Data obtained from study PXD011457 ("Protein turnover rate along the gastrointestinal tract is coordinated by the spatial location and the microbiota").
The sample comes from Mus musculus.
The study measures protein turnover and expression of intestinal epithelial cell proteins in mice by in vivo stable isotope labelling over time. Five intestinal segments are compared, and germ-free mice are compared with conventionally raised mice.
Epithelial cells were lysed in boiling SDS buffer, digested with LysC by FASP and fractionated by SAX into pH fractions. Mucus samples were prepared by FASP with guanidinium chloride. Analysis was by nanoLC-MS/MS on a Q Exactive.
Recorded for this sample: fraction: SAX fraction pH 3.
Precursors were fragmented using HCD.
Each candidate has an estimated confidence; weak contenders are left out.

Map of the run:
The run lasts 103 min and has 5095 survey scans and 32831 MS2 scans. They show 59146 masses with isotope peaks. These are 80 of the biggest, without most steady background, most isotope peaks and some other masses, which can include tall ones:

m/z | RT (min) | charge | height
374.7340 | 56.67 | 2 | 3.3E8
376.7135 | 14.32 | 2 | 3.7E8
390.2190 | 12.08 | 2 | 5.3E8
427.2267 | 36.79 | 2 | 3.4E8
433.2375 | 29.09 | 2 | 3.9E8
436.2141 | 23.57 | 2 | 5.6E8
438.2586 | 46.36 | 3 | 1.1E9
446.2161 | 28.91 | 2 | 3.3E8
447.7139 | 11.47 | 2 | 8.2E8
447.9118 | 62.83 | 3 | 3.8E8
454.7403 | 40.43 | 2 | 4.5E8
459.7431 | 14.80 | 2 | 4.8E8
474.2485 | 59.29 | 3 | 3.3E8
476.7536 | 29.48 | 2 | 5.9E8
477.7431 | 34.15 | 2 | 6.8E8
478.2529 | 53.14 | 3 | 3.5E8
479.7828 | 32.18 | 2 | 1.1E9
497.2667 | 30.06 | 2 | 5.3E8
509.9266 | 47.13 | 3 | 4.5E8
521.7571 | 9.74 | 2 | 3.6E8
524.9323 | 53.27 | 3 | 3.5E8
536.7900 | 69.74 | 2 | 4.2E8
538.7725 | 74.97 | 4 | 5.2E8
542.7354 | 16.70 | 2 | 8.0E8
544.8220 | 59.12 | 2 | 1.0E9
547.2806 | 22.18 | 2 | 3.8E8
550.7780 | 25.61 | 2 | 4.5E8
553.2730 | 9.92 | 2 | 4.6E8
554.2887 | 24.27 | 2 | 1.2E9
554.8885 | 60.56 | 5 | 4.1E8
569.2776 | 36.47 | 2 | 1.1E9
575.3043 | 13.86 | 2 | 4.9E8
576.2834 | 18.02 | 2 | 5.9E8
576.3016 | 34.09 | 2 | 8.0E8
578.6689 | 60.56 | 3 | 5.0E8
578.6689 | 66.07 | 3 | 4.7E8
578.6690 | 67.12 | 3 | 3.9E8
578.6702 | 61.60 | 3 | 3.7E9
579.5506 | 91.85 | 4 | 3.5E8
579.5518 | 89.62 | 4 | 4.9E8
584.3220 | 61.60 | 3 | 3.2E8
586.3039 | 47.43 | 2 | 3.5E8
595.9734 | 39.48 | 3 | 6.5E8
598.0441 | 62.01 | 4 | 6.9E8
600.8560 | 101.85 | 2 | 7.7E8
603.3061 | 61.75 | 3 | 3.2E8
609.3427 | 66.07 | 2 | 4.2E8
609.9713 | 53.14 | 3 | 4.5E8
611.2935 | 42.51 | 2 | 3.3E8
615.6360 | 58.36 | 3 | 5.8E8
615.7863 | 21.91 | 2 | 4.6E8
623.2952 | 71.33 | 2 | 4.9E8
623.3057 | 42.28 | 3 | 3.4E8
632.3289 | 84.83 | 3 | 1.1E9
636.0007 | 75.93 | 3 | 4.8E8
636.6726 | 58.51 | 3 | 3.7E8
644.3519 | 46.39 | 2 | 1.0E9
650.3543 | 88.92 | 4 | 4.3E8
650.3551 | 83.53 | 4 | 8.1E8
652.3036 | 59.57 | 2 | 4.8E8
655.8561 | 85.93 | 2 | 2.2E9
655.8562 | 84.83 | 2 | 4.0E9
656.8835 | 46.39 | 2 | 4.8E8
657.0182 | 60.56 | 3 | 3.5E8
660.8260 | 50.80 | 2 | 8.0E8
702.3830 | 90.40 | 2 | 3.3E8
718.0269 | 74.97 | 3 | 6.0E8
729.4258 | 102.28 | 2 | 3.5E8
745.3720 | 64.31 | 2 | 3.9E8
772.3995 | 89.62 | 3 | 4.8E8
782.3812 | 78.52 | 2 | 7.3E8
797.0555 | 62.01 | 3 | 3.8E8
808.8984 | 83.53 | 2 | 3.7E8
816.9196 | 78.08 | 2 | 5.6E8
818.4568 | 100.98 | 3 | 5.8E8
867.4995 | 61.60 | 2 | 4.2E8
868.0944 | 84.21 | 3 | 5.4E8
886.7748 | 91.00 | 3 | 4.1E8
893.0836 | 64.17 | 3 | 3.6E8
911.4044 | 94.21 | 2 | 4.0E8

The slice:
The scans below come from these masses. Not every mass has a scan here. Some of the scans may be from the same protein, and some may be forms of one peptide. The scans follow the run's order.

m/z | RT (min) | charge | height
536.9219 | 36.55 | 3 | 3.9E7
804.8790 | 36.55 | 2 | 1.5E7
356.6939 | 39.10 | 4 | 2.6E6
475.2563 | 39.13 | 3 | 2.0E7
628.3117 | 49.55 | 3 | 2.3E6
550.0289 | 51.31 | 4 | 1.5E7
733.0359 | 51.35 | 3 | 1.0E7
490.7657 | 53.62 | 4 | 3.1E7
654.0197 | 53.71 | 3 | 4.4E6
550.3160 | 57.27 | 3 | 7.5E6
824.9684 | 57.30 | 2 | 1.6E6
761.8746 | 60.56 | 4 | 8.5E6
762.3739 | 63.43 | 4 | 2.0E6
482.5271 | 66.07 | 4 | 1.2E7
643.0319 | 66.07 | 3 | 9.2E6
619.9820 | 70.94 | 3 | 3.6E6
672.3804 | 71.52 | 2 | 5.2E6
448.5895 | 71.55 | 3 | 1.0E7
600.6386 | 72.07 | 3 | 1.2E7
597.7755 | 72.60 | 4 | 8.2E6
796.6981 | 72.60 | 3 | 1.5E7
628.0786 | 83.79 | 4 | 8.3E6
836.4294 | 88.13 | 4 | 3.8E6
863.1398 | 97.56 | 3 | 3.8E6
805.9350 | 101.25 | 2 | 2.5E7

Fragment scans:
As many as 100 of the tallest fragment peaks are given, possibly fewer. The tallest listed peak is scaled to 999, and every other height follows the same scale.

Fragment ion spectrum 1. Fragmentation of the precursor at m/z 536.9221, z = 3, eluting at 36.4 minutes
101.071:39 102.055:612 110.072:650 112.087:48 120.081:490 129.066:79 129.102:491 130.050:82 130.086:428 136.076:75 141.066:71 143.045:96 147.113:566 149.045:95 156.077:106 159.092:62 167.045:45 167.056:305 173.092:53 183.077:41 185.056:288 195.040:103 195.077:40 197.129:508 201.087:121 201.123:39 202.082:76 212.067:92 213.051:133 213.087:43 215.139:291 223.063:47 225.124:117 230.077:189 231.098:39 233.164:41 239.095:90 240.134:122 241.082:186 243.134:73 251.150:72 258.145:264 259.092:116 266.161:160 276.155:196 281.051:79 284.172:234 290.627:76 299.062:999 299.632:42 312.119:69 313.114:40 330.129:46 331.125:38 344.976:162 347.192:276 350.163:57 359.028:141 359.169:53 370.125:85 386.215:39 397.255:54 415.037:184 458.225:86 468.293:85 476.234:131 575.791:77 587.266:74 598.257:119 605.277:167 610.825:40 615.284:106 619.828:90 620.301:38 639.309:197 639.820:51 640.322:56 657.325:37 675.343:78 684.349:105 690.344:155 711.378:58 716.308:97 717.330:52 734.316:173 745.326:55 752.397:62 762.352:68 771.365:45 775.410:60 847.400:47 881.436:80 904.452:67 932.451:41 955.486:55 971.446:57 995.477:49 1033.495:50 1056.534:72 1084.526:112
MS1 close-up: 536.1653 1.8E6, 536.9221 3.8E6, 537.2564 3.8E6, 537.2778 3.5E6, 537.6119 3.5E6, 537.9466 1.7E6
Marked peaks: 102.055: E immonium; 147.113: y1; 129.102: y1-H2O; 120.081: F immonium; 130.086: y1-NH3; 347.192: y3; 258.145: y2-H2O; 276.155: y2; 230.077: b2; 734.316: y6; 605.277: y5; 690.344: y11++; 213.051: b2-NH3; 476.234: y4; 598.257: b5-NH3; 615.284: b5; 716.308: y6-H2O; 212.067: b2-H2O; 458.225: y4-H2O; 575.791: y9++; 202.082: a2; 587.266: y5-H2O; 312.119: internal EEA-H2O; 762.352: b6; 640.322: y10++ isotope; 745.326: b6-NH3; 639.820: y10++; 112.087: R-NH3 immonium; 847.400: y7; 330.129: internal EEA; 299.632: b5-NH3++; 313.114: b3-H2O; 386.215: internal TQR; 101.071: Q immonium; 331.125: b3
Peptide call: DNTQRFLEEEAEK
Estimated probability: 0.99
Source protein: Plectin (Plec, Q9QXS1)

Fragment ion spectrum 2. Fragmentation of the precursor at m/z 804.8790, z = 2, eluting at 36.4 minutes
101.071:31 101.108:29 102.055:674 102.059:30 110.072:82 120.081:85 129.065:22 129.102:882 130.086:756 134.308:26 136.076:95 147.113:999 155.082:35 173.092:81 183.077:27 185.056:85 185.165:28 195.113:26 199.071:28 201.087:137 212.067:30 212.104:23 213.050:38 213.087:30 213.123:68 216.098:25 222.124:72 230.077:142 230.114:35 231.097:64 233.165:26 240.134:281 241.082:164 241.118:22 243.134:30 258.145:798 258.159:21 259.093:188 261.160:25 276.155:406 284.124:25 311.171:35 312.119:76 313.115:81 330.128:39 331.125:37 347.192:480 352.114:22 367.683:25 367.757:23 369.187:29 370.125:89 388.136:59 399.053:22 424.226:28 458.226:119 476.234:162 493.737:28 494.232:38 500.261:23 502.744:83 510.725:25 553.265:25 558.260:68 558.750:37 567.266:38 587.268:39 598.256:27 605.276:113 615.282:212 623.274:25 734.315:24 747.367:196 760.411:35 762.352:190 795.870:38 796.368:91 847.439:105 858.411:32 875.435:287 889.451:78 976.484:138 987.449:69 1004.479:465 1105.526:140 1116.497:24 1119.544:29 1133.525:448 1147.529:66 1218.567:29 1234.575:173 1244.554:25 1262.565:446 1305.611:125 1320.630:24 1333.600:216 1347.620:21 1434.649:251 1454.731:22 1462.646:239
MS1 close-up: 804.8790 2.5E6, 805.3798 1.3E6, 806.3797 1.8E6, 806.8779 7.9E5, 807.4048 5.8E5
The same neutral mass as scan 1, at another charge and at about the same time. Recurring here: scan 1's b5, b6, y1, y2, y3, y4, y5 and y6.
Marked peaks: 147.113: y1; 129.102: y1-H2O; 258.145: y2-H2O; 130.086: y1-NH3; 102.055: E immonium; 347.192: y3; 1004.479: b8; 1133.525: b9; 1262.565: b10; 276.155: y2; 875.435: b7; 1434.649: a12; 1462.646: b12; 1333.600: b11; 615.282: b5; 747.367: y12++; 762.352: b6; 259.093: internal EE; 1234.575: a10; 241.082: internal EE-H2O; 476.234: y4; 230.077: b2; 1105.526: a9; 976.484: a8; 201.087: internal EA; 1305.611: a11; 458.226: y4-H2O; 605.276: y5; 847.439: a7; 796.368: p-NH3++; 370.125: internal EEE-H2O; 120.081: F immonium; 502.744: b8++; 313.115: b3-H2O; 173.092: internal EA-CO; 312.119: internal EEA-H2O; 987.449: b8-NH3; 558.260: b9-H2O++; 231.097: internal EE-CO; 388.136: internal EEE; 330.128: internal EEA; 587.268: y5-H2O; 795.870: p-H2O++; 567.266: b9++; 494.232: b8-NH3++; 213.050: b2-NH3; 331.125: b3; 558.750: b9-NH3++; 230.114: internal TQ; 858.411: b7-NH3; 101.071: Q immonium; 212.067: b2-H2O; 243.134: internal LE; 101.108: K immonium; 493.737: b8-H2O++; 183.077: internal EA-H2O; 598.256: b5-NH3; 233.165: internal FL-CO; 216.098: internal NT; 623.274: b10-NH3++; 1244.554: b10-H2O; 261.160: internal FL; 734.315: y6; 1116.497: b9-NH3; 500.261: internal NTQR; 212.104: internal TQ-H2O
Peptide call: DNTQRFLEEEAEK
Estimated probability: 0.99
Source protein: Plectin (Plec, Q9QXS1)

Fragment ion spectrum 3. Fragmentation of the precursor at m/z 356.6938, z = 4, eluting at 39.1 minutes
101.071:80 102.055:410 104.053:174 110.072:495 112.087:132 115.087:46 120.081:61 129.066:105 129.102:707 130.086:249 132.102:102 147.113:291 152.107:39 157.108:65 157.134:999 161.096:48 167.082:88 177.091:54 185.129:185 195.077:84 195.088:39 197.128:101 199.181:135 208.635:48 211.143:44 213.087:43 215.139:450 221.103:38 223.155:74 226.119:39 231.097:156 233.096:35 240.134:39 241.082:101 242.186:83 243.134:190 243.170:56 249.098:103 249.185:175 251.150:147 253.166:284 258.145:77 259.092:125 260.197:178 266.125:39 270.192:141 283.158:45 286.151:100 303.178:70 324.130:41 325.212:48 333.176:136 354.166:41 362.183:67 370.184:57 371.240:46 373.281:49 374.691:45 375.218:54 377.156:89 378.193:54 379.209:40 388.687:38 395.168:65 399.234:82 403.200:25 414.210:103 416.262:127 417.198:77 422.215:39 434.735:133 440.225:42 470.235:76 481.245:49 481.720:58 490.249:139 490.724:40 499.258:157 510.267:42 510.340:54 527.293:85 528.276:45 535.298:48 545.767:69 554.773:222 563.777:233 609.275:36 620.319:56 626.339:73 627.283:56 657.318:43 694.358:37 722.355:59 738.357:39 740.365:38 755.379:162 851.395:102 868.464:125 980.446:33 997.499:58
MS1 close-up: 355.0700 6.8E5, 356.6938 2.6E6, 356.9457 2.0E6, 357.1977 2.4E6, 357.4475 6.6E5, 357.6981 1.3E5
Marked peaks: 157.134: a2; 129.102: y1-H2O; 110.072: H immonium; 102.055: E immonium; 147.113: y1; 130.086: y1-NH3; 563.777: y9++; 554.773: y9-H2O++; 185.129: b2; 755.379: y6; 499.258: y8++; 490.249: y8-H2O++; 333.176: y3; 434.735: y7++; 112.087: R-NH3 immonium; 868.464: y7; 399.234: internal IER; 258.145: y2-H2O; 470.235: y4; 626.339: y5; 997.499: y8; 620.319: y10++; 378.193: y6++; 528.276: internal EIER; 324.130: internal HGE; 738.357: y6-NH3
Peptide call: ALLEEIERHGEK
Estimated probability: 0.99
Source protein: Plectin (Plec, Q9QXS1)

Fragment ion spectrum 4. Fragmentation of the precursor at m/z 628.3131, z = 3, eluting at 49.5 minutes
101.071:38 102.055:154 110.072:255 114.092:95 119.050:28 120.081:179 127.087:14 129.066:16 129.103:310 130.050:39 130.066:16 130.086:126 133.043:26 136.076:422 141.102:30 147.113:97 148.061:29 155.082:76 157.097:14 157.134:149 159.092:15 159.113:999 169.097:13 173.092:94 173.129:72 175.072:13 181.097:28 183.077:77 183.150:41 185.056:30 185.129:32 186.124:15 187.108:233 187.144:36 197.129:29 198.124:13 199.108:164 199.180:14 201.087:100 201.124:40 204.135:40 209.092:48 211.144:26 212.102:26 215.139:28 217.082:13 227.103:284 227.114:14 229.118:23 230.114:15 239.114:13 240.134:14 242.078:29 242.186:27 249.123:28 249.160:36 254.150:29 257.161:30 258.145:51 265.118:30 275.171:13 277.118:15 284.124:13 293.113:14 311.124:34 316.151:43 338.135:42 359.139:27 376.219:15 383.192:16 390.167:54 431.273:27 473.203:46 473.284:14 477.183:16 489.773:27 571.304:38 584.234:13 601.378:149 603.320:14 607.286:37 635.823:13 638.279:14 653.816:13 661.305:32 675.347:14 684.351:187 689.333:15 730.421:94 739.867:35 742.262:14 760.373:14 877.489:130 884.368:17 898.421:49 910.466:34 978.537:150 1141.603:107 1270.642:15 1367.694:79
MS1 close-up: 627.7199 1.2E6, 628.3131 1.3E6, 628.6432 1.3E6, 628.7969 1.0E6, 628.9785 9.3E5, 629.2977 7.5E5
Marked peaks: 159.113: a2; 136.076: Y immonium; 129.103: y1-H2O; 227.103: internal EP; 187.108: b2; 684.351: y11++; 120.081: F immonium; 199.108: internal EP-CO; 102.055: E immonium; 978.537: y8; 601.378: y5; 877.489: y7; 130.086: y1-NH3; 1141.603: y9; 201.087: internal EA; 147.113: y1; 173.092: internal EA-CO; 730.421: y6; 1367.694: y11; 183.077: internal EA-H2O; 390.167: internal PEY; 258.145: y2-NH3; 209.092: internal EP-H2O; 316.151: b3; 201.124: internal VE-CO; 571.304: y9++; 101.071: Q immonium; 739.867: y12-H2O++; 265.118: internal YT; 257.161: y2-H2O; 249.123: internal TF; 431.273: y3; 489.773: y8++; 229.118: internal VE; 1270.642: y10; 277.118: internal FE; 293.113: internal EY; 675.347: y11-H2O++; 638.279: internal PEYTF; 169.097: b2-H2O; 275.171: y2; 635.823: y10++
Peptide call: SVEAEPEYTFEGLRQK
Estimated probability: 0.99
Source protein: Plectin (Plec, Q9QXS1)

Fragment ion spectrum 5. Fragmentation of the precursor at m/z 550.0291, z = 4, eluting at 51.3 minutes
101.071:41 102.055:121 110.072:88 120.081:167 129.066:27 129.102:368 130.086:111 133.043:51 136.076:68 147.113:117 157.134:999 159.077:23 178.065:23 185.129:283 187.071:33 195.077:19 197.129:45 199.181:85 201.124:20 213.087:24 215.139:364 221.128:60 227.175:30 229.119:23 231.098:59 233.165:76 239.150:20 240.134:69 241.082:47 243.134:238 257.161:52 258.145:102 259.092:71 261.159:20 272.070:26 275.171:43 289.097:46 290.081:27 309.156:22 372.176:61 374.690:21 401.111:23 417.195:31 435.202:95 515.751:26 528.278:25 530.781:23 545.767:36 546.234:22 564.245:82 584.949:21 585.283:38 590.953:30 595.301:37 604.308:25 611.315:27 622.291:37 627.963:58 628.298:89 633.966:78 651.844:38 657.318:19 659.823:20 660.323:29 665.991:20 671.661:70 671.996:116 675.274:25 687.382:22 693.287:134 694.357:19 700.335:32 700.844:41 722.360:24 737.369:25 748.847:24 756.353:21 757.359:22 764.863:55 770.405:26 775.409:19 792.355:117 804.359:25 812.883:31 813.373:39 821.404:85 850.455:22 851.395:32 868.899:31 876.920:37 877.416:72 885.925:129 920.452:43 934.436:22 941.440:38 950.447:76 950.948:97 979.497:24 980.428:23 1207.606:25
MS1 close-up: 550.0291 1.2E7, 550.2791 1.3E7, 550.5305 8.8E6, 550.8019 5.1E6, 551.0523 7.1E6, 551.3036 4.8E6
Compared with scan 3, the neutral mass is about 773.34 Da heavier. Recurring here: scan 3's b2 and y1. Moved by the same mass, divided by the ion's charge: that scan's y6++ to 764.863 (y12++ here), y7++ to 821.404 (y13++ here), y8++ to 885.925 (y14++ here), y9++ to 950.447 (y15++ here).
Marked peaks: 157.134: a2; 129.102: y1-H2O; 215.139: internal LE-CO; 185.129: b2; 243.134: internal LE; 693.287: y5; 885.925: y14++; 102.055: E immonium; 147.113: y1; 792.355: y6; 671.996: y16+++ isotope; 130.086: y1-NH3; 258.145: y2-NH3; 950.948: y15++ isotope; 435.202: y3; 110.072: H immonium; 821.404: y13++; 199.181: internal LL-CO; 564.245: y4; 633.966: y15+++; 950.447: y15++; 877.416: y14-NH3++; 259.092: internal EE; 671.661: y16+++; 372.176: internal LEE; 231.098: internal EE-CO; 764.863: y12++; 257.161: y2-H2O; 133.043: C(cam) immonium; 241.082: internal EE-H2O; 289.097: internal C(cam)Q; 920.452: y7; 275.171: y2; 101.071: Q immonium; 941.440: y15-H2O++; 876.920: y14-H2O++; 622.291: y10++; 545.767: p-NH3++++; 187.071: internal GE; 700.335: y11++; 812.883: y13-NH3++; 590.953: y14+++; 227.175: internal LL; 290.081: internal EC(cam); 272.070: internal EC(cam)-H2O; 528.278: internal EIER; 675.274: y5-H2O; 159.077: internal GE-CO; 229.119: internal VE; 546.234: y4-H2O; 756.353: y12-NH3++; 201.124: internal VE-CO
Peptide call: ALLEEIERHGEKVEEC(cam)QK
Estimated probability: 0.99
Source protein: Plectin (Plec, Q9QXS1)

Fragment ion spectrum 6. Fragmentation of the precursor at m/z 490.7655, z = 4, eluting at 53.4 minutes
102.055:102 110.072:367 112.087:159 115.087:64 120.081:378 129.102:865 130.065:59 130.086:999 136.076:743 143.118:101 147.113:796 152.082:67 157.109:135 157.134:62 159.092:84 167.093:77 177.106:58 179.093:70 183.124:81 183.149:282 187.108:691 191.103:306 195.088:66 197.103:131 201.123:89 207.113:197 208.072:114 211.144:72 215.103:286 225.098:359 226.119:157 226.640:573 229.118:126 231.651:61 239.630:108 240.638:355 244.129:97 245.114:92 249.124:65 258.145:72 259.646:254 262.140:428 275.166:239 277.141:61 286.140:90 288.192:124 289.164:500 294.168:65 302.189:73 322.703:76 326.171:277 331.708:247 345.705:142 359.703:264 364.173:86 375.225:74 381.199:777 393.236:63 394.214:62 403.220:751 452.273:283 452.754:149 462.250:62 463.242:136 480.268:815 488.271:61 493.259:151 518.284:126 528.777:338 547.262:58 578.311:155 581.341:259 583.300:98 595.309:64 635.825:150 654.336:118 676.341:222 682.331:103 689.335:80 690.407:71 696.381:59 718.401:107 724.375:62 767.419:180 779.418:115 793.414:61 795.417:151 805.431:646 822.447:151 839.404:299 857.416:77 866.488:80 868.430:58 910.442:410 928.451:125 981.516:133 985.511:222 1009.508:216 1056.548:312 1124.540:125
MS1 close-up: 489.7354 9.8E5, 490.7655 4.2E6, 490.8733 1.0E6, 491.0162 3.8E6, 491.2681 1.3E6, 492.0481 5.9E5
Marked peaks: 130.086: y1-NH3; 129.102: y1-H2O; 480.268: b4; 147.113: y1; 381.199: b3; 403.220: b7++; 136.076: Y immonium; 187.108: internal DV-CO; 805.431: b7; 289.164: b5++; 262.140: y2; 110.072: H immonium; 225.098: b2; 240.638: b4++; 528.777: y9++; 1056.548: y9; 191.103: b3++; 215.103: internal DV; 452.273: a4; 183.149: internal PL-CO; 326.171: internal PLD; 985.511: y8; 112.087: R-NH3 immonium; 578.311: y10++; 493.259: y8++; 822.447: y7; 635.825: y11++; 452.754: b8++; 345.705: b6++; 463.242: b4-NH3; 197.103: a2; 229.118: internal LD; 244.129: y2-H2O; 245.114: y2-NH3; 286.140: internal DVA; 201.123: internal LD-CO; 364.173: b3-NH3; 375.225: y3; 211.144: internal PL; 690.407: b6; 294.168: internal HR; 595.309: y5; 393.236: internal HRV; 394.214: b7-H2O++; 793.414: b14++; 488.271: b9++
Peptide call: SHRVPLDVAYARGYLDK
Estimated probability: 0.99
Source protein: Plectin (Plec, Q9QXS1)

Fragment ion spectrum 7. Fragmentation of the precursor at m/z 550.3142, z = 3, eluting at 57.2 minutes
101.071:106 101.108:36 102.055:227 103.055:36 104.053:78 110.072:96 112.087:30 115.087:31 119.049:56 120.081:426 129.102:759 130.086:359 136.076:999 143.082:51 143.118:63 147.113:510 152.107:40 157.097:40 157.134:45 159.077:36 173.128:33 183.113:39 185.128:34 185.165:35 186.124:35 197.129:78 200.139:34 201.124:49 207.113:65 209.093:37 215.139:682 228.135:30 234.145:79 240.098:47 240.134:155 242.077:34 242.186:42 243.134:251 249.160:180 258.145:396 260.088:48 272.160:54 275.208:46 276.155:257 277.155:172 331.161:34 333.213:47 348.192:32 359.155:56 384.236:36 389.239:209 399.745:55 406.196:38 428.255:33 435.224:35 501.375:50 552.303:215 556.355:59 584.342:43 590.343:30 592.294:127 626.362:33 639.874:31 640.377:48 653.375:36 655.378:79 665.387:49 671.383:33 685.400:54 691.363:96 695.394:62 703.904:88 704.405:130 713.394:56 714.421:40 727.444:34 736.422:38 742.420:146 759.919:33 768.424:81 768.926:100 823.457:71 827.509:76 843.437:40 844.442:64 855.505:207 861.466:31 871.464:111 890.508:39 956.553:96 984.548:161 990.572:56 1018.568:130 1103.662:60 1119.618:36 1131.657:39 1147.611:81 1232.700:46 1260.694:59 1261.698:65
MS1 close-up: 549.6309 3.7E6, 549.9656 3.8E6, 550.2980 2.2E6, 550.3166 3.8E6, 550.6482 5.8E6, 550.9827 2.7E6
Marked peaks: 136.076: Y immonium; 129.102: y1-H2O; 215.139: a2; 147.113: y1; 258.145: y2-H2O; 130.086: y1-NH3; 276.155: y2; 243.134: b2; 102.055: E immonium; 552.303: y4; 389.239: y3; 249.160: internal IY-CO; 277.155: internal IY; 984.548: b9; 704.405: y12++ isotope; 101.071: Q immonium; 768.926: y13++ isotope; 956.553: a9; 703.904: y12++; 768.424: y13++; 823.457: y7; 1261.698: b11 isotope; 1260.694: b11; 713.394: b6; 685.400: a6; 272.160: internal LSA; 665.387: y5; 201.124: internal SL; 640.377: y11++ isotope; 1232.700: a11; 157.134: internal AI-CO; 183.113: internal SL-H2O; 406.196: internal YLE; 736.422: y6; 101.108: K immonium; 159.077: internal SA; 384.236: internal QVR; 435.224: internal SAIY; 185.128: internal AI; 173.128: internal SL-CO; 759.919: y13-NH3++; 626.362: b5; 348.192: b6-H2O++; 639.874: y11++; 228.135: internal QV; 590.343: y10++; 112.087: R-NH3 immonium
Peptide call: LEQVRSLSAIYLEK
Estimated probability: 0.99
Source protein: Plectin (Plec, Q9QXS1)
Another precursor seems to contribute: KADIGVAMGIVGSDVSK, 3+, precursor 549.63. Ions: 200.139: b2; 234.145: y2; 333.213: y3; 584.342: b6; 592.294: y6; 655.378: b7; 691.363: y7; 843.437: b9; 861.466: y9

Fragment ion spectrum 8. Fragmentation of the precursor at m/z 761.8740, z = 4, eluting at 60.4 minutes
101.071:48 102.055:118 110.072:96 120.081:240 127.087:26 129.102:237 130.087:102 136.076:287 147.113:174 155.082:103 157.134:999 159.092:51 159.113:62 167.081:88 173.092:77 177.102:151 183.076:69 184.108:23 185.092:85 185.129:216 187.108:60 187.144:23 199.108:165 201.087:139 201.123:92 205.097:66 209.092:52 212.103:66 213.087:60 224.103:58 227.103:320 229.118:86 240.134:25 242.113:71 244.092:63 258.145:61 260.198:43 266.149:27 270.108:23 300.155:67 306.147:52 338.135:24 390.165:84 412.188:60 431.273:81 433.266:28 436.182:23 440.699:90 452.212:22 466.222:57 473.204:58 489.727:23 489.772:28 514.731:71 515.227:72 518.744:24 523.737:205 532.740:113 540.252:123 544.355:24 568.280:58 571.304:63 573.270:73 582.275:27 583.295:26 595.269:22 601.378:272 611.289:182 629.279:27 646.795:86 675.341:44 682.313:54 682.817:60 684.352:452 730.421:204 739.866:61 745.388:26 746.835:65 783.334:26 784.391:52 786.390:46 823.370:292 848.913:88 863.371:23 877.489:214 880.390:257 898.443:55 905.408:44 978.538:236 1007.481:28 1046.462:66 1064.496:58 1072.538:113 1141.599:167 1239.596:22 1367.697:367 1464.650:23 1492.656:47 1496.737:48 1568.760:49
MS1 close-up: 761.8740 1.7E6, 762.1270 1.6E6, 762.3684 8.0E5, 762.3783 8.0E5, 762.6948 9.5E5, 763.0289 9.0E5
Marked peaks: 157.134: a2; 684.352: y11++; 1367.697: y11; 227.103: internal EP; 136.076: Y immonium; 601.378: y5; 120.081: F immonium; 129.102: y1-H2O; 978.538: y8; 185.129: b2; 877.489: y7; 730.421: y6; 611.289: internal PNGRDA; 147.113: y1; 1141.599: y9; 199.108: internal EP-CO; 201.087: internal EA; 540.252: internal PNGRD; 102.055: E immonium; 155.082: internal GP; 130.087: y1-NH3; 201.123: internal VE-CO; 167.081: internal PS-H2O; 848.913: y14++; 229.118: internal VE; 185.092: internal PS; 390.165: internal PEY; 431.273: y3; 173.092: internal EA-CO; 242.113: internal GPS; 183.076: internal EA-H2O; 300.155: internal VEA; 212.103: internal PN; 571.304: y9++; 159.113: internal SV-CO; 739.866: y12-H2O++; 258.145: y2-NH3; 187.108: internal SV; 412.188: internal YTF; 213.087: internal PD; 224.103: internal GPS-H2O; 898.443: y15++; 784.391: y13++; 209.092: internal EP-H2O; 1496.737: y12; 101.071: Q immonium; 675.341: y11-H2O++; 1007.481: b10; 489.772: y8++; 127.087: internal GP-CO; 544.355: y4; 270.108: internal PDG; 184.108: internal PN-CO
Peptide call: ALPNGRDAPDGPSVEAEPEYTFEGLRQK at M+1
Estimated probability: 0.95
Source protein: Plectin (Plec, Q9QXS1)

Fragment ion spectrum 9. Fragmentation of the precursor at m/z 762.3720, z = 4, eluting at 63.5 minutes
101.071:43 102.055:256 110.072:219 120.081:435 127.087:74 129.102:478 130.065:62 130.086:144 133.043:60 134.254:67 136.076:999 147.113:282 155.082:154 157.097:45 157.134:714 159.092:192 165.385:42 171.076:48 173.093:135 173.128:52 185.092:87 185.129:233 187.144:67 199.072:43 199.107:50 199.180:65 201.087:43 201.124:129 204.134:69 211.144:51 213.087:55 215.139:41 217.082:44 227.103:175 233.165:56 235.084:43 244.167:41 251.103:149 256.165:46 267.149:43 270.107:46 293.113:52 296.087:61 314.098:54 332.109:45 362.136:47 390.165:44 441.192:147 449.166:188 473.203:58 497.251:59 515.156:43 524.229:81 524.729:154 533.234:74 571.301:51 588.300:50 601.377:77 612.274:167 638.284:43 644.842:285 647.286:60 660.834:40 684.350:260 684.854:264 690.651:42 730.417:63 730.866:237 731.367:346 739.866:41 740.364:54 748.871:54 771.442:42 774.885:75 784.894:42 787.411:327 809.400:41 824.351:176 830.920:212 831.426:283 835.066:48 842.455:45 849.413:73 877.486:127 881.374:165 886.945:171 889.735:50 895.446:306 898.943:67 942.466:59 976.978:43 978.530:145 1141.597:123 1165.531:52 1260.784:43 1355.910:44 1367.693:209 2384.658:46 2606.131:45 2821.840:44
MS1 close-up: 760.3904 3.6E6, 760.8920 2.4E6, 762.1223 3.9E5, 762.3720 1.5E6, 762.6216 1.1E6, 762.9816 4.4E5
Marked peaks: 136.076: Y immonium; 157.134: a2; 129.102: y1-H2O; 120.081: F immonium; 147.113: y1; 684.854: y11++ isotope; 684.350: y11++; 102.055: E immonium; 185.129: b2; 1367.693: y11; 612.274: internal PN(deam)GRDA; 978.530: y8; 130.086: y1-NH3; 877.486: y7; 1141.597: y9; 601.377: y5; 730.417: y6; 740.364: y12-NH3++; 748.871: y12++; 571.301: y9++; 270.107: internal PN(deam)G; 390.165: internal PEY; 638.284: internal PEYTF; 101.071: Q immonium; 739.866: y12-H2O++
Peptide call: ALPN(deam)GRDAPDGPSVEAEPEYTFEGLRQK at M+2
Estimated probability: 0.90
Source protein: Plectin (Plec, Q9QXS1)

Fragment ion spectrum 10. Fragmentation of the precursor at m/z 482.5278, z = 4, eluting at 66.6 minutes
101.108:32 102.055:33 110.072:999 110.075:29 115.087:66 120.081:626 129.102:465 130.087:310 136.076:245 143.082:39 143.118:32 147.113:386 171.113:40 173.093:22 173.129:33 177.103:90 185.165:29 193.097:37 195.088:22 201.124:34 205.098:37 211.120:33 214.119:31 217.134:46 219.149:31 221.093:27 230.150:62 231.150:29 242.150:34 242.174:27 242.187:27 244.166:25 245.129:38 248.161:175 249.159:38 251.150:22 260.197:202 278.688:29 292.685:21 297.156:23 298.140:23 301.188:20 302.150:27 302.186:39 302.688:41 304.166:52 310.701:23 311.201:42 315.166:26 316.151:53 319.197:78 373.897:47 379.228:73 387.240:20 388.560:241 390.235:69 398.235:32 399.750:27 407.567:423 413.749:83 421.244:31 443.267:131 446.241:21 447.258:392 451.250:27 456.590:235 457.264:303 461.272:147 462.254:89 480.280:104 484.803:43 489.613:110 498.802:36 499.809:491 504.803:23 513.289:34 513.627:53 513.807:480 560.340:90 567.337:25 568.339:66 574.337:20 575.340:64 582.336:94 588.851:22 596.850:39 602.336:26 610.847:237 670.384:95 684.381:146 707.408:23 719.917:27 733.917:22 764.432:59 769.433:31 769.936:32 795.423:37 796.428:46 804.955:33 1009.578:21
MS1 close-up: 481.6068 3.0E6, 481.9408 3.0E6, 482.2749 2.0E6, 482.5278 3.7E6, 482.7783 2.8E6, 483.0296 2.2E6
Marked peaks: 110.072: H immonium; 120.081: F immonium; 513.807: b9++; 129.102: y1-H2O; 407.567: b11+++; 147.113: y1; 130.087: y1-NH3; 457.264: b8++; 388.560: b10+++; 610.847: b11++; 456.590: b12+++; 248.161: y2; 461.272: y5; 684.381: b12++; 489.613: b13+++; 582.336: b10++; 177.103: internal GF-CO; 560.340: y6; 413.749: b7++; 319.197: y3; 390.235: y4; 115.087: internal AA-CO; 230.150: y2-H2O; 764.432: y8; 513.627: b14+++ isotope; 304.166: internal GFV; 171.113: internal VA; 143.082: internal AA; 205.098: internal GF; 201.124: internal SL; 513.289: b14+++; 242.150: internal VAA; 173.129: internal SL-CO; 102.055: E immonium; 211.120: b2-NH3; 804.955: b15++; 769.936: b14++ isotope; 143.118: internal VA-CO; 101.108: K immonium; 769.433: b14++; 214.119: internal AAA; 451.250: y9++; 315.166: internal AAAT; 602.336: b11-NH3++; 567.337: b5-NH3; 707.408: y7; 504.803: b9-H2O++; 195.088: internal HG; 733.917: b13++; 173.093: internal AT; 251.150: internal LH; 1009.578: b9-NH3; 292.685: b5++; 301.188: y3-H2O
Peptide call: ARLRSLESLHGFVAAATK
Estimated probability: 0.99
Source protein: Plectin (Plec, Q9QXS1)

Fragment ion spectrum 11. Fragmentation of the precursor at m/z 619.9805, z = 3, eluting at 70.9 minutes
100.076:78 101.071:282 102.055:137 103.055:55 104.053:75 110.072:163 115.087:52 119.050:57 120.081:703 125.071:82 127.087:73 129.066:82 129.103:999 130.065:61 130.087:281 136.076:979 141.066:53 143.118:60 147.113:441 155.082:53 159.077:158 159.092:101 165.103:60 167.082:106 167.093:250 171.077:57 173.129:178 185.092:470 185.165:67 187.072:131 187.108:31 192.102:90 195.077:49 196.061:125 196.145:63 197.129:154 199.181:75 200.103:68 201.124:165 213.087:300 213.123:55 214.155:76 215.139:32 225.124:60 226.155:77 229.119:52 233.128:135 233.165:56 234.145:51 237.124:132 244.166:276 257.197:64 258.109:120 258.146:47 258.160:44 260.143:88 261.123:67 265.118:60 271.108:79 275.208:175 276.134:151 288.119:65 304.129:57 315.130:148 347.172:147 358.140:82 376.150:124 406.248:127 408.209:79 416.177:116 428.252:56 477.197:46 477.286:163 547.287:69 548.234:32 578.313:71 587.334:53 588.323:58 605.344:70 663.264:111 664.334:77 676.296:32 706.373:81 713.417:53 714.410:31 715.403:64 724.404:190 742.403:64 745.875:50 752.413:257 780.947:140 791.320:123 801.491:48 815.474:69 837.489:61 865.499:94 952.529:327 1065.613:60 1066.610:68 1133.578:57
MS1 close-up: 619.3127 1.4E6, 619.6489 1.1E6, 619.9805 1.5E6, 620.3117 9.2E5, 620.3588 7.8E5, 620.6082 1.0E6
Marked peaks: 129.103: y1-H2O; 136.076: Y immonium; 120.081: F immonium; 185.092: a2; 147.113: y1; 952.529: y8; 213.087: b2; 101.071: Q immonium; 130.087: y1-NH3; 752.413: y6; 275.208: y2; 477.286: y4; 315.130: internal GEQ; 347.172: internal FQA; 102.055: E immonium; 406.248: y3; 376.150: b3; 791.320: b7; 416.177: internal TGEQ; 663.264: b6; 865.499: y7; 358.140: b3-H2O; 104.053: M immonium; 605.344: y5; 1066.610: y9 isotope; 288.119: internal TGE; 257.197: y2-H2O; 1065.613: y9; 588.323: y5-NH3; 195.077: b2-H2O; 477.197: b4; 676.296: internal PYTGEQ; 548.234: internal PYTGE
Peptide call: DPYTGEQISLFQAMKK at M+2
Estimated probability: 0.99
Source protein: Plectin (Plec, Q9QXS1)

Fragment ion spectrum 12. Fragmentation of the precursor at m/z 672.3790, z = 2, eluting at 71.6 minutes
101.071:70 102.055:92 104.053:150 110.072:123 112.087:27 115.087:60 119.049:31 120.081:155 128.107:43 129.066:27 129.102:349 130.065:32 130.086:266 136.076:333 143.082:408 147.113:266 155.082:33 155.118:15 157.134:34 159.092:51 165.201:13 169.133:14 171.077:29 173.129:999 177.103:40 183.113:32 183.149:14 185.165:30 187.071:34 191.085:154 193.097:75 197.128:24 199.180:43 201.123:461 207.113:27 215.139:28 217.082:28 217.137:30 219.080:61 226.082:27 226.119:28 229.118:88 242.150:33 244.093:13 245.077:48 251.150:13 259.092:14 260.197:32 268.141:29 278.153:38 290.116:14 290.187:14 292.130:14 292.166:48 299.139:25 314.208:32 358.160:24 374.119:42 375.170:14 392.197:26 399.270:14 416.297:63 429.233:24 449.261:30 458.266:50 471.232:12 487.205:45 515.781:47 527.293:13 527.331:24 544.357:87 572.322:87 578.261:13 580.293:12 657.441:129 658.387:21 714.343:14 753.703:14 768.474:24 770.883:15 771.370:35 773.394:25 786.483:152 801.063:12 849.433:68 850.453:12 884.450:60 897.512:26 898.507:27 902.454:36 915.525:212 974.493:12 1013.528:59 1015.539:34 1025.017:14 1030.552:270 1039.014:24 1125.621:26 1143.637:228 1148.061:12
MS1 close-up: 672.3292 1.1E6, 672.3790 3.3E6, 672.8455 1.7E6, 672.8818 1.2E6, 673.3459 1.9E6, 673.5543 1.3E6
Marked peaks: 173.129: a2; 201.123: b2; 129.102: y1-H2O; 1030.552: y8; 147.113: y1; 130.086: y1-NH3; 1143.637: y9; 915.525: y7; 786.483: y6; 657.441: y5; 102.055: E immonium; 229.118: internal LD; 544.357: y4; 572.322: y9++; 101.071: Q immonium; 416.297: y3; 1013.528: y8-NH3; 458.266: y7++; 245.077: internal DE; 515.781: y8++; 487.205: internal LDEE; 374.119: internal DEE; 242.150: internal LQ; 183.113: b2-H2O; 314.208: b3; 260.197: y2; 449.261: y7-H2O++; 217.082: internal DE-CO; 112.087: R-NH3 immonium; 898.507: y7-NH3; 897.512: y7-H2O; 1125.621: y9-H2O; 429.233: b4; 768.474: y6-H2O; 358.160: internal LDE; 527.331: y4-NH3; 399.270: y3-NH3; 259.092: internal EE; 527.293: internal ELQR
Peptide call: SILDEELQRLK
Estimated probability: 0.99
Source protein: Plectin (Plec, Q9QXS1)

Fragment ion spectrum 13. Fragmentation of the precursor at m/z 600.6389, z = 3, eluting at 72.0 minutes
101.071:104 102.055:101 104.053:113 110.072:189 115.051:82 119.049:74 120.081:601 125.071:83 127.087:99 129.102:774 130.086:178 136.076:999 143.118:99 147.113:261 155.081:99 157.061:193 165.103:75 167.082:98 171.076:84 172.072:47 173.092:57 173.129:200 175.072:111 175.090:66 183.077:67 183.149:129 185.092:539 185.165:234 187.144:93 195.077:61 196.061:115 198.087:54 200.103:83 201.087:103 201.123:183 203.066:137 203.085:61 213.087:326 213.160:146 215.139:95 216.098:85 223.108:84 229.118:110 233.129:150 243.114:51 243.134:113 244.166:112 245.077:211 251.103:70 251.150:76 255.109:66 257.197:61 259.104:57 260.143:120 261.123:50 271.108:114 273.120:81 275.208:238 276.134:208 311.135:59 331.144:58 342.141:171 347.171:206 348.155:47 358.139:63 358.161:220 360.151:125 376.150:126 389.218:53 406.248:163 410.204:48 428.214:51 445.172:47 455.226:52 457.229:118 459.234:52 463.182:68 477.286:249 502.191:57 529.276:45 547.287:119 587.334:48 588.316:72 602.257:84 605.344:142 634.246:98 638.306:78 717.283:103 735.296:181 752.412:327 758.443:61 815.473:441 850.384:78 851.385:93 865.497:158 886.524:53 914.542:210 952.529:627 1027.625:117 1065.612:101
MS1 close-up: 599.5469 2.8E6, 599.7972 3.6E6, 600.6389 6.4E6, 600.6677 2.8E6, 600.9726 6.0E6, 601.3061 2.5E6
Marked peaks: 136.076: Y immonium; 129.102: y1-H2O; 952.529: y8; 120.081: F immonium; 185.092: a2; 752.412: y6; 213.087: b2; 147.113: y1; 477.286: y4; 275.208: y2; 276.134: internal FQ; 347.171: internal FQA; 173.129: internal IS-CO; 201.123: internal IS; 735.296: b7; 130.086: y1-NH3; 406.248: y3; 865.497: y7; 233.129: internal PY-CO; 605.344: y5; 376.150: b3; 360.151: internal SGNT; 260.143: internal MK; 104.053: M immonium; 101.071: Q immonium; 717.283: b7-H2O; 1065.612: y9; 634.246: b6; 215.139: internal TI; 187.144: internal TI-CO; 216.098: internal NT; 223.108: internal YS-CO; 200.103: internal QA; 273.120: internal GNT; 588.316: y5-NH3; 251.103: internal YS; 463.182: b4; 255.109: internal GNT-H2O; 175.090: internal AM-CO; 358.139: b3-H2O; 203.085: internal AM; 195.077: b2-H2O; 257.197: y2-H2O; 331.144: internal QAM; 502.191: b5-H2O; 259.104: internal SGN; 198.087: internal NT-H2O; 389.218: y3-NH3; 261.123: internal PY; 348.155: a3; 445.172: b4-H2O; 172.072: internal GN
Peptide call: DPYSGNTISLFQAMKK
Estimated probability: 0.99
Source protein: Plectin (Plec, Q9QXS1)

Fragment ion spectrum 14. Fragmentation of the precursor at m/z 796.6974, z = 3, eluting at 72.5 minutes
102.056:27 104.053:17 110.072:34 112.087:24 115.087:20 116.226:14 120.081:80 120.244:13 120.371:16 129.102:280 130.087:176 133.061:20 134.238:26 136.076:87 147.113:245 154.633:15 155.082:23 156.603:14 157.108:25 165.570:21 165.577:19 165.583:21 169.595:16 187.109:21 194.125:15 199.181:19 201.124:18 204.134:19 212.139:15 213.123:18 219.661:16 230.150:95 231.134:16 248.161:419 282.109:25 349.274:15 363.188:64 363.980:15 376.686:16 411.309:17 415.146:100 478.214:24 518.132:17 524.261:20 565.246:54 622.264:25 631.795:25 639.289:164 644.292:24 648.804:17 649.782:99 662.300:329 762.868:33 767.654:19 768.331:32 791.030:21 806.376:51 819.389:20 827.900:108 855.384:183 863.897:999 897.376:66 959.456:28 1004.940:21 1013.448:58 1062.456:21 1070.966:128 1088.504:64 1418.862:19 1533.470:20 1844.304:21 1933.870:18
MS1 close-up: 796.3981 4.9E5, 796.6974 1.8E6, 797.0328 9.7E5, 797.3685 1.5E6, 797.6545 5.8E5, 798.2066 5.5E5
Marked peaks: 863.897: b14++; 248.161: y2; 662.300: y6; 129.102: y1-H2O; 147.113: y1; 855.384: b14-NH3++; 130.087: y1-NH3; 639.289: b5; 1070.966: b18++; 415.146: internal DPSD; 649.782: b10++; 230.150: y2-H2O; 136.076: Y immonium; 120.081: F immonium; 897.376: b7; 363.188: y3; 1013.448: b17++; 565.246: y5; 806.376: b13++; 762.868: b12++; 768.331: b6; 102.056: E immonium; 622.264: b5-NH3; 112.087: R-NH3 immonium; 644.292: y6-H2O; 478.214: y4; 1062.456: b18-NH3++; 1004.940: b17-NH3++; 524.261: b4; 201.124: internal LS; 104.053: M immonium; 231.134: y2-NH3
Peptide call: RGYFDEEMNRILSDPSDDTK
Estimated probability: 0.99
Source protein: Plectin (Plec, Q9QXS1)

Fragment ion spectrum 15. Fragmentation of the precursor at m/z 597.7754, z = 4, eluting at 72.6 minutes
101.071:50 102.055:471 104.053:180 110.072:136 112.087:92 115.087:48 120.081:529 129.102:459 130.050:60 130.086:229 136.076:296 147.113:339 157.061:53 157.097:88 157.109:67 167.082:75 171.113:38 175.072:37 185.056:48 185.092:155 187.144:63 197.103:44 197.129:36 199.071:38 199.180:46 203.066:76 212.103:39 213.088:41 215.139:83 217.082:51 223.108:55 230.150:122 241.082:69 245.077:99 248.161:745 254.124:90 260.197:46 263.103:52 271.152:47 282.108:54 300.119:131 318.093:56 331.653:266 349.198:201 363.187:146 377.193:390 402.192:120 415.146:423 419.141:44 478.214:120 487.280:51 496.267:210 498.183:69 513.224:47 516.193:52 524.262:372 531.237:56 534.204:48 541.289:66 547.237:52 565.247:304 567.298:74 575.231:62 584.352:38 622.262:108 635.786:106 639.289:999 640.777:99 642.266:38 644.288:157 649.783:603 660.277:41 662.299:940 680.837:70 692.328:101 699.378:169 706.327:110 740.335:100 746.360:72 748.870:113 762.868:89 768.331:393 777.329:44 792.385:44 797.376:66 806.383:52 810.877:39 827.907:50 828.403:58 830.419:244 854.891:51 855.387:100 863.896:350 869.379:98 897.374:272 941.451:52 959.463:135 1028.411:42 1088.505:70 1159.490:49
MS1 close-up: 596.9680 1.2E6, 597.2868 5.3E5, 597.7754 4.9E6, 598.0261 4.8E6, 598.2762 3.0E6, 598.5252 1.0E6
The same neutral mass as scan 14, in a different charge state and at about the same time. The peaks in common include scan 14's b13++, b14++, y1, y2, y3, y4, y5 and y6.
Marked peaks: 639.289: b5; 662.299: y6; 248.161: y2; 649.783: b10++; 120.081: F immonium; 102.055: E immonium; 129.102: y1-H2O; 415.146: internal DPSD; 768.331: b6; 377.193: b3; 524.262: b4; 863.896: b14++; 147.113: y1; 565.247: y5; 136.076: Y immonium; 897.374: b7; 331.653: y6++; 130.086: y1-NH3; 496.267: a4; 349.198: a3; 104.053: M immonium; 644.288: y6-H2O; 185.092: internal PS; 363.187: y3; 300.119: internal SDP; 230.150: y2-H2O; 402.192: internal MNR; 478.214: y4; 706.327: b11++; 622.262: b5-NH3; 740.335: a6; 855.387: b14-NH3++; 640.777: b10-H2O++; 245.077: internal DE; 869.379: a7; 112.087: R-NH3 immonium; 254.124: b4-NH3++; 762.868: b12++; 157.097: internal PS-CO; 203.066: internal SD; 167.082: internal PS-H2O; 746.360: y13++; 680.837: y12++; 797.376: b13-H2O++; 531.237: internal EMNR; 318.093: internal SDD; 282.108: internal SDP-H2O; 806.383: b13++; 516.193: internal PSDDT; 263.103: internal FD; 547.237: y5-H2O; 217.082: internal DT; 854.891: b14-H2O++; 185.056: internal SD-H2O; 271.152: internal NR; 419.141: internal SDDT; 197.103: b2-NH3; 777.329: y7; 1028.411: b8; 213.088: internal DP; 810.877: y14++; 199.071: internal DT-H2O; 175.072: internal SD-CO
Peptide call: RGYFDEEMNRILSDPSDDTK
Estimated probability: 0.99
Source protein: Plectin (Plec, Q9QXS1)

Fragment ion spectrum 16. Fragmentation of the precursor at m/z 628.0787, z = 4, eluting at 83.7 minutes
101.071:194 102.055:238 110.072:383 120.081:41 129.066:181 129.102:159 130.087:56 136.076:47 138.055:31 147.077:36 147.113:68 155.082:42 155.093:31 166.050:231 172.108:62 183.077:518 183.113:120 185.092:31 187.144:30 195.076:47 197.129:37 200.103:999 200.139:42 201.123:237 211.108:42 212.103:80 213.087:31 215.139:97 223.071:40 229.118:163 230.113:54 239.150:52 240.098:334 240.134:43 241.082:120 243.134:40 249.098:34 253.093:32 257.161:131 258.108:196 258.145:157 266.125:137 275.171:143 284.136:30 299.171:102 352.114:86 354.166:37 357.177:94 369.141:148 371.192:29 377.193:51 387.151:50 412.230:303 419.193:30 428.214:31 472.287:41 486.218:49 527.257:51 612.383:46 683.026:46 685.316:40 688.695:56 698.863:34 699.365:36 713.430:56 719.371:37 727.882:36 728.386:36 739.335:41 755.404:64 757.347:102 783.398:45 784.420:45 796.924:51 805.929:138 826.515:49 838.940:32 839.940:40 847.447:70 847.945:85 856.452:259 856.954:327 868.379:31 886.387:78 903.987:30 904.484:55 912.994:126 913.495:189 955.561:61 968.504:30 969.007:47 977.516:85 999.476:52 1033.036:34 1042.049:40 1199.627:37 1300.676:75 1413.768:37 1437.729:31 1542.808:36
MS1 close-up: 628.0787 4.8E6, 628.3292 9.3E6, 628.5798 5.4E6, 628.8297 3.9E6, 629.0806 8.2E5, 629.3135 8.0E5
Marked peaks: 200.103: b2; 183.077: b2-NH3; 110.072: H immonium; 240.098: internal EQ-H2O; 856.954: y14++ isotope; 412.230: y3; 856.452: y14++; 102.055: E immonium; 201.123: internal VE-CO; 258.108: internal EQ; 101.071: Q immonium; 913.495: y15++ isotope; 229.118: internal VE; 129.102: y1-H2O; 258.145: y2-NH3; 369.141: internal EQE-H2O; 275.171: y2; 805.929: y13++; 266.125: internal HQ; 257.161: y2-H2O; 912.994: y15++; 299.171: b3; 757.347: y6; 215.139: internal LT; 357.177: internal QVE; 847.945: y14-NH3++; 977.516: y16++; 886.387: y7; 847.447: y14-H2O++; 147.113: y1; 755.404: y12++; 172.108: a2; 130.087: y1-NH3; 904.484: y15-NH3++; 230.113: internal EQ-CO; 999.476: y8; 796.924: y13-H2O++; 527.257: y4; 387.151: internal EQE; 486.218: internal VEQE; 969.007: y16-NH3++; 211.108: internal VE-H2O; 739.335: y6-H2O; 472.287: internal TTLR; 243.134: internal EL; 685.316: b6; 197.129: internal LT-H2O; 699.365: y11++ isotope; 1033.036: y17-NH3++; 698.863: y11++; 253.093: internal DH; 868.379: y7-H2O; 428.214: b4; 903.987: y15-H2O++; 968.504: y16-H2O++; 187.144: internal LT-CO; 371.192: internal QEL
Peptide call: AQVEQELTTLRLQLEETDHQK
Estimated probability: 0.99
Source protein: Plectin (Plec, Q9QXS1)

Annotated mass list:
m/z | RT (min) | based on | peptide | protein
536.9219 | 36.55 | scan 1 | DNTQRFLEEEAEK | Plec
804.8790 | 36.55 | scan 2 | DNTQRFLEEEAEK | Plec
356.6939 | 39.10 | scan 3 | ALLEEIERHGEK | Plec
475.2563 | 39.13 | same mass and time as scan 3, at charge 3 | ALLEEIERHGEK | Plec
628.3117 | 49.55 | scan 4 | SVEAEPEYTFEGLRQK | Plec
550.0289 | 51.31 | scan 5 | ALLEEIERHGEKVEEC(cam)QK | Plec
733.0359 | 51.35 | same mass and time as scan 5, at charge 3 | ALLEEIERHGEKVEEC(cam)QK | Plec
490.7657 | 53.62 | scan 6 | SHRVPLDVAYARGYLDK | Plec
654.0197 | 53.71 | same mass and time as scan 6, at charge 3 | SHRVPLDVAYARGYLDK | Plec
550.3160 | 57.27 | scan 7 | LEQVRSLSAIYLEK | Plec
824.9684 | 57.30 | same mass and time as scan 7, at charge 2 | LEQVRSLSAIYLEK | Plec
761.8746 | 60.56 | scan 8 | ALPNGRDAPDGPSVEAEPEYTFEGLRQK at M+1 | Plec
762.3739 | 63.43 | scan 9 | ALPN(deam)GRDAPDGPSVEAEPEYTFEGLRQK at M+2 | Plec
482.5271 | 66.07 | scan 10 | ARLRSLESLHGFVAAATK | Plec
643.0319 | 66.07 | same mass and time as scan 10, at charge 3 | ARLRSLESLHGFVAAATK | Plec
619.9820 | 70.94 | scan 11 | DPYTGEQISLFQAMKK at M+2 | Plec
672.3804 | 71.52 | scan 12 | SILDEELQRLK | Plec
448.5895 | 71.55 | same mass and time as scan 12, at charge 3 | SILDEELQRLK | Plec
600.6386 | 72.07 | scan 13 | DPYSGNTISLFQAMKK | Plec
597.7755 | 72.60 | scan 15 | RGYFDEEMNRILSDPSDDTK | Plec
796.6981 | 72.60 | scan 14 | RGYFDEEMNRILSDPSDDTK | Plec
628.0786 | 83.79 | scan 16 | AQVEQELTTLRLQLEETDHQK | Plec
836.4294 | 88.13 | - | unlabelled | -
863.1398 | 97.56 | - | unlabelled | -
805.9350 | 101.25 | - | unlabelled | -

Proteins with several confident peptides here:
- Scans 1, 2, 3, 4, 5, 6, 7, 8, 9, 10, 11, 12, 13, 14, 15 and 16: 13 peptides of Plectin (Plec, Q9QXS1). These scans cover residues 755-772, 1219-1232, 1398-1415, 2327-2358, 2405-2417, 2769-2796, 2923-2938, 2976-2995, 3293-3309 and 3582-3597 of its 4691 residues.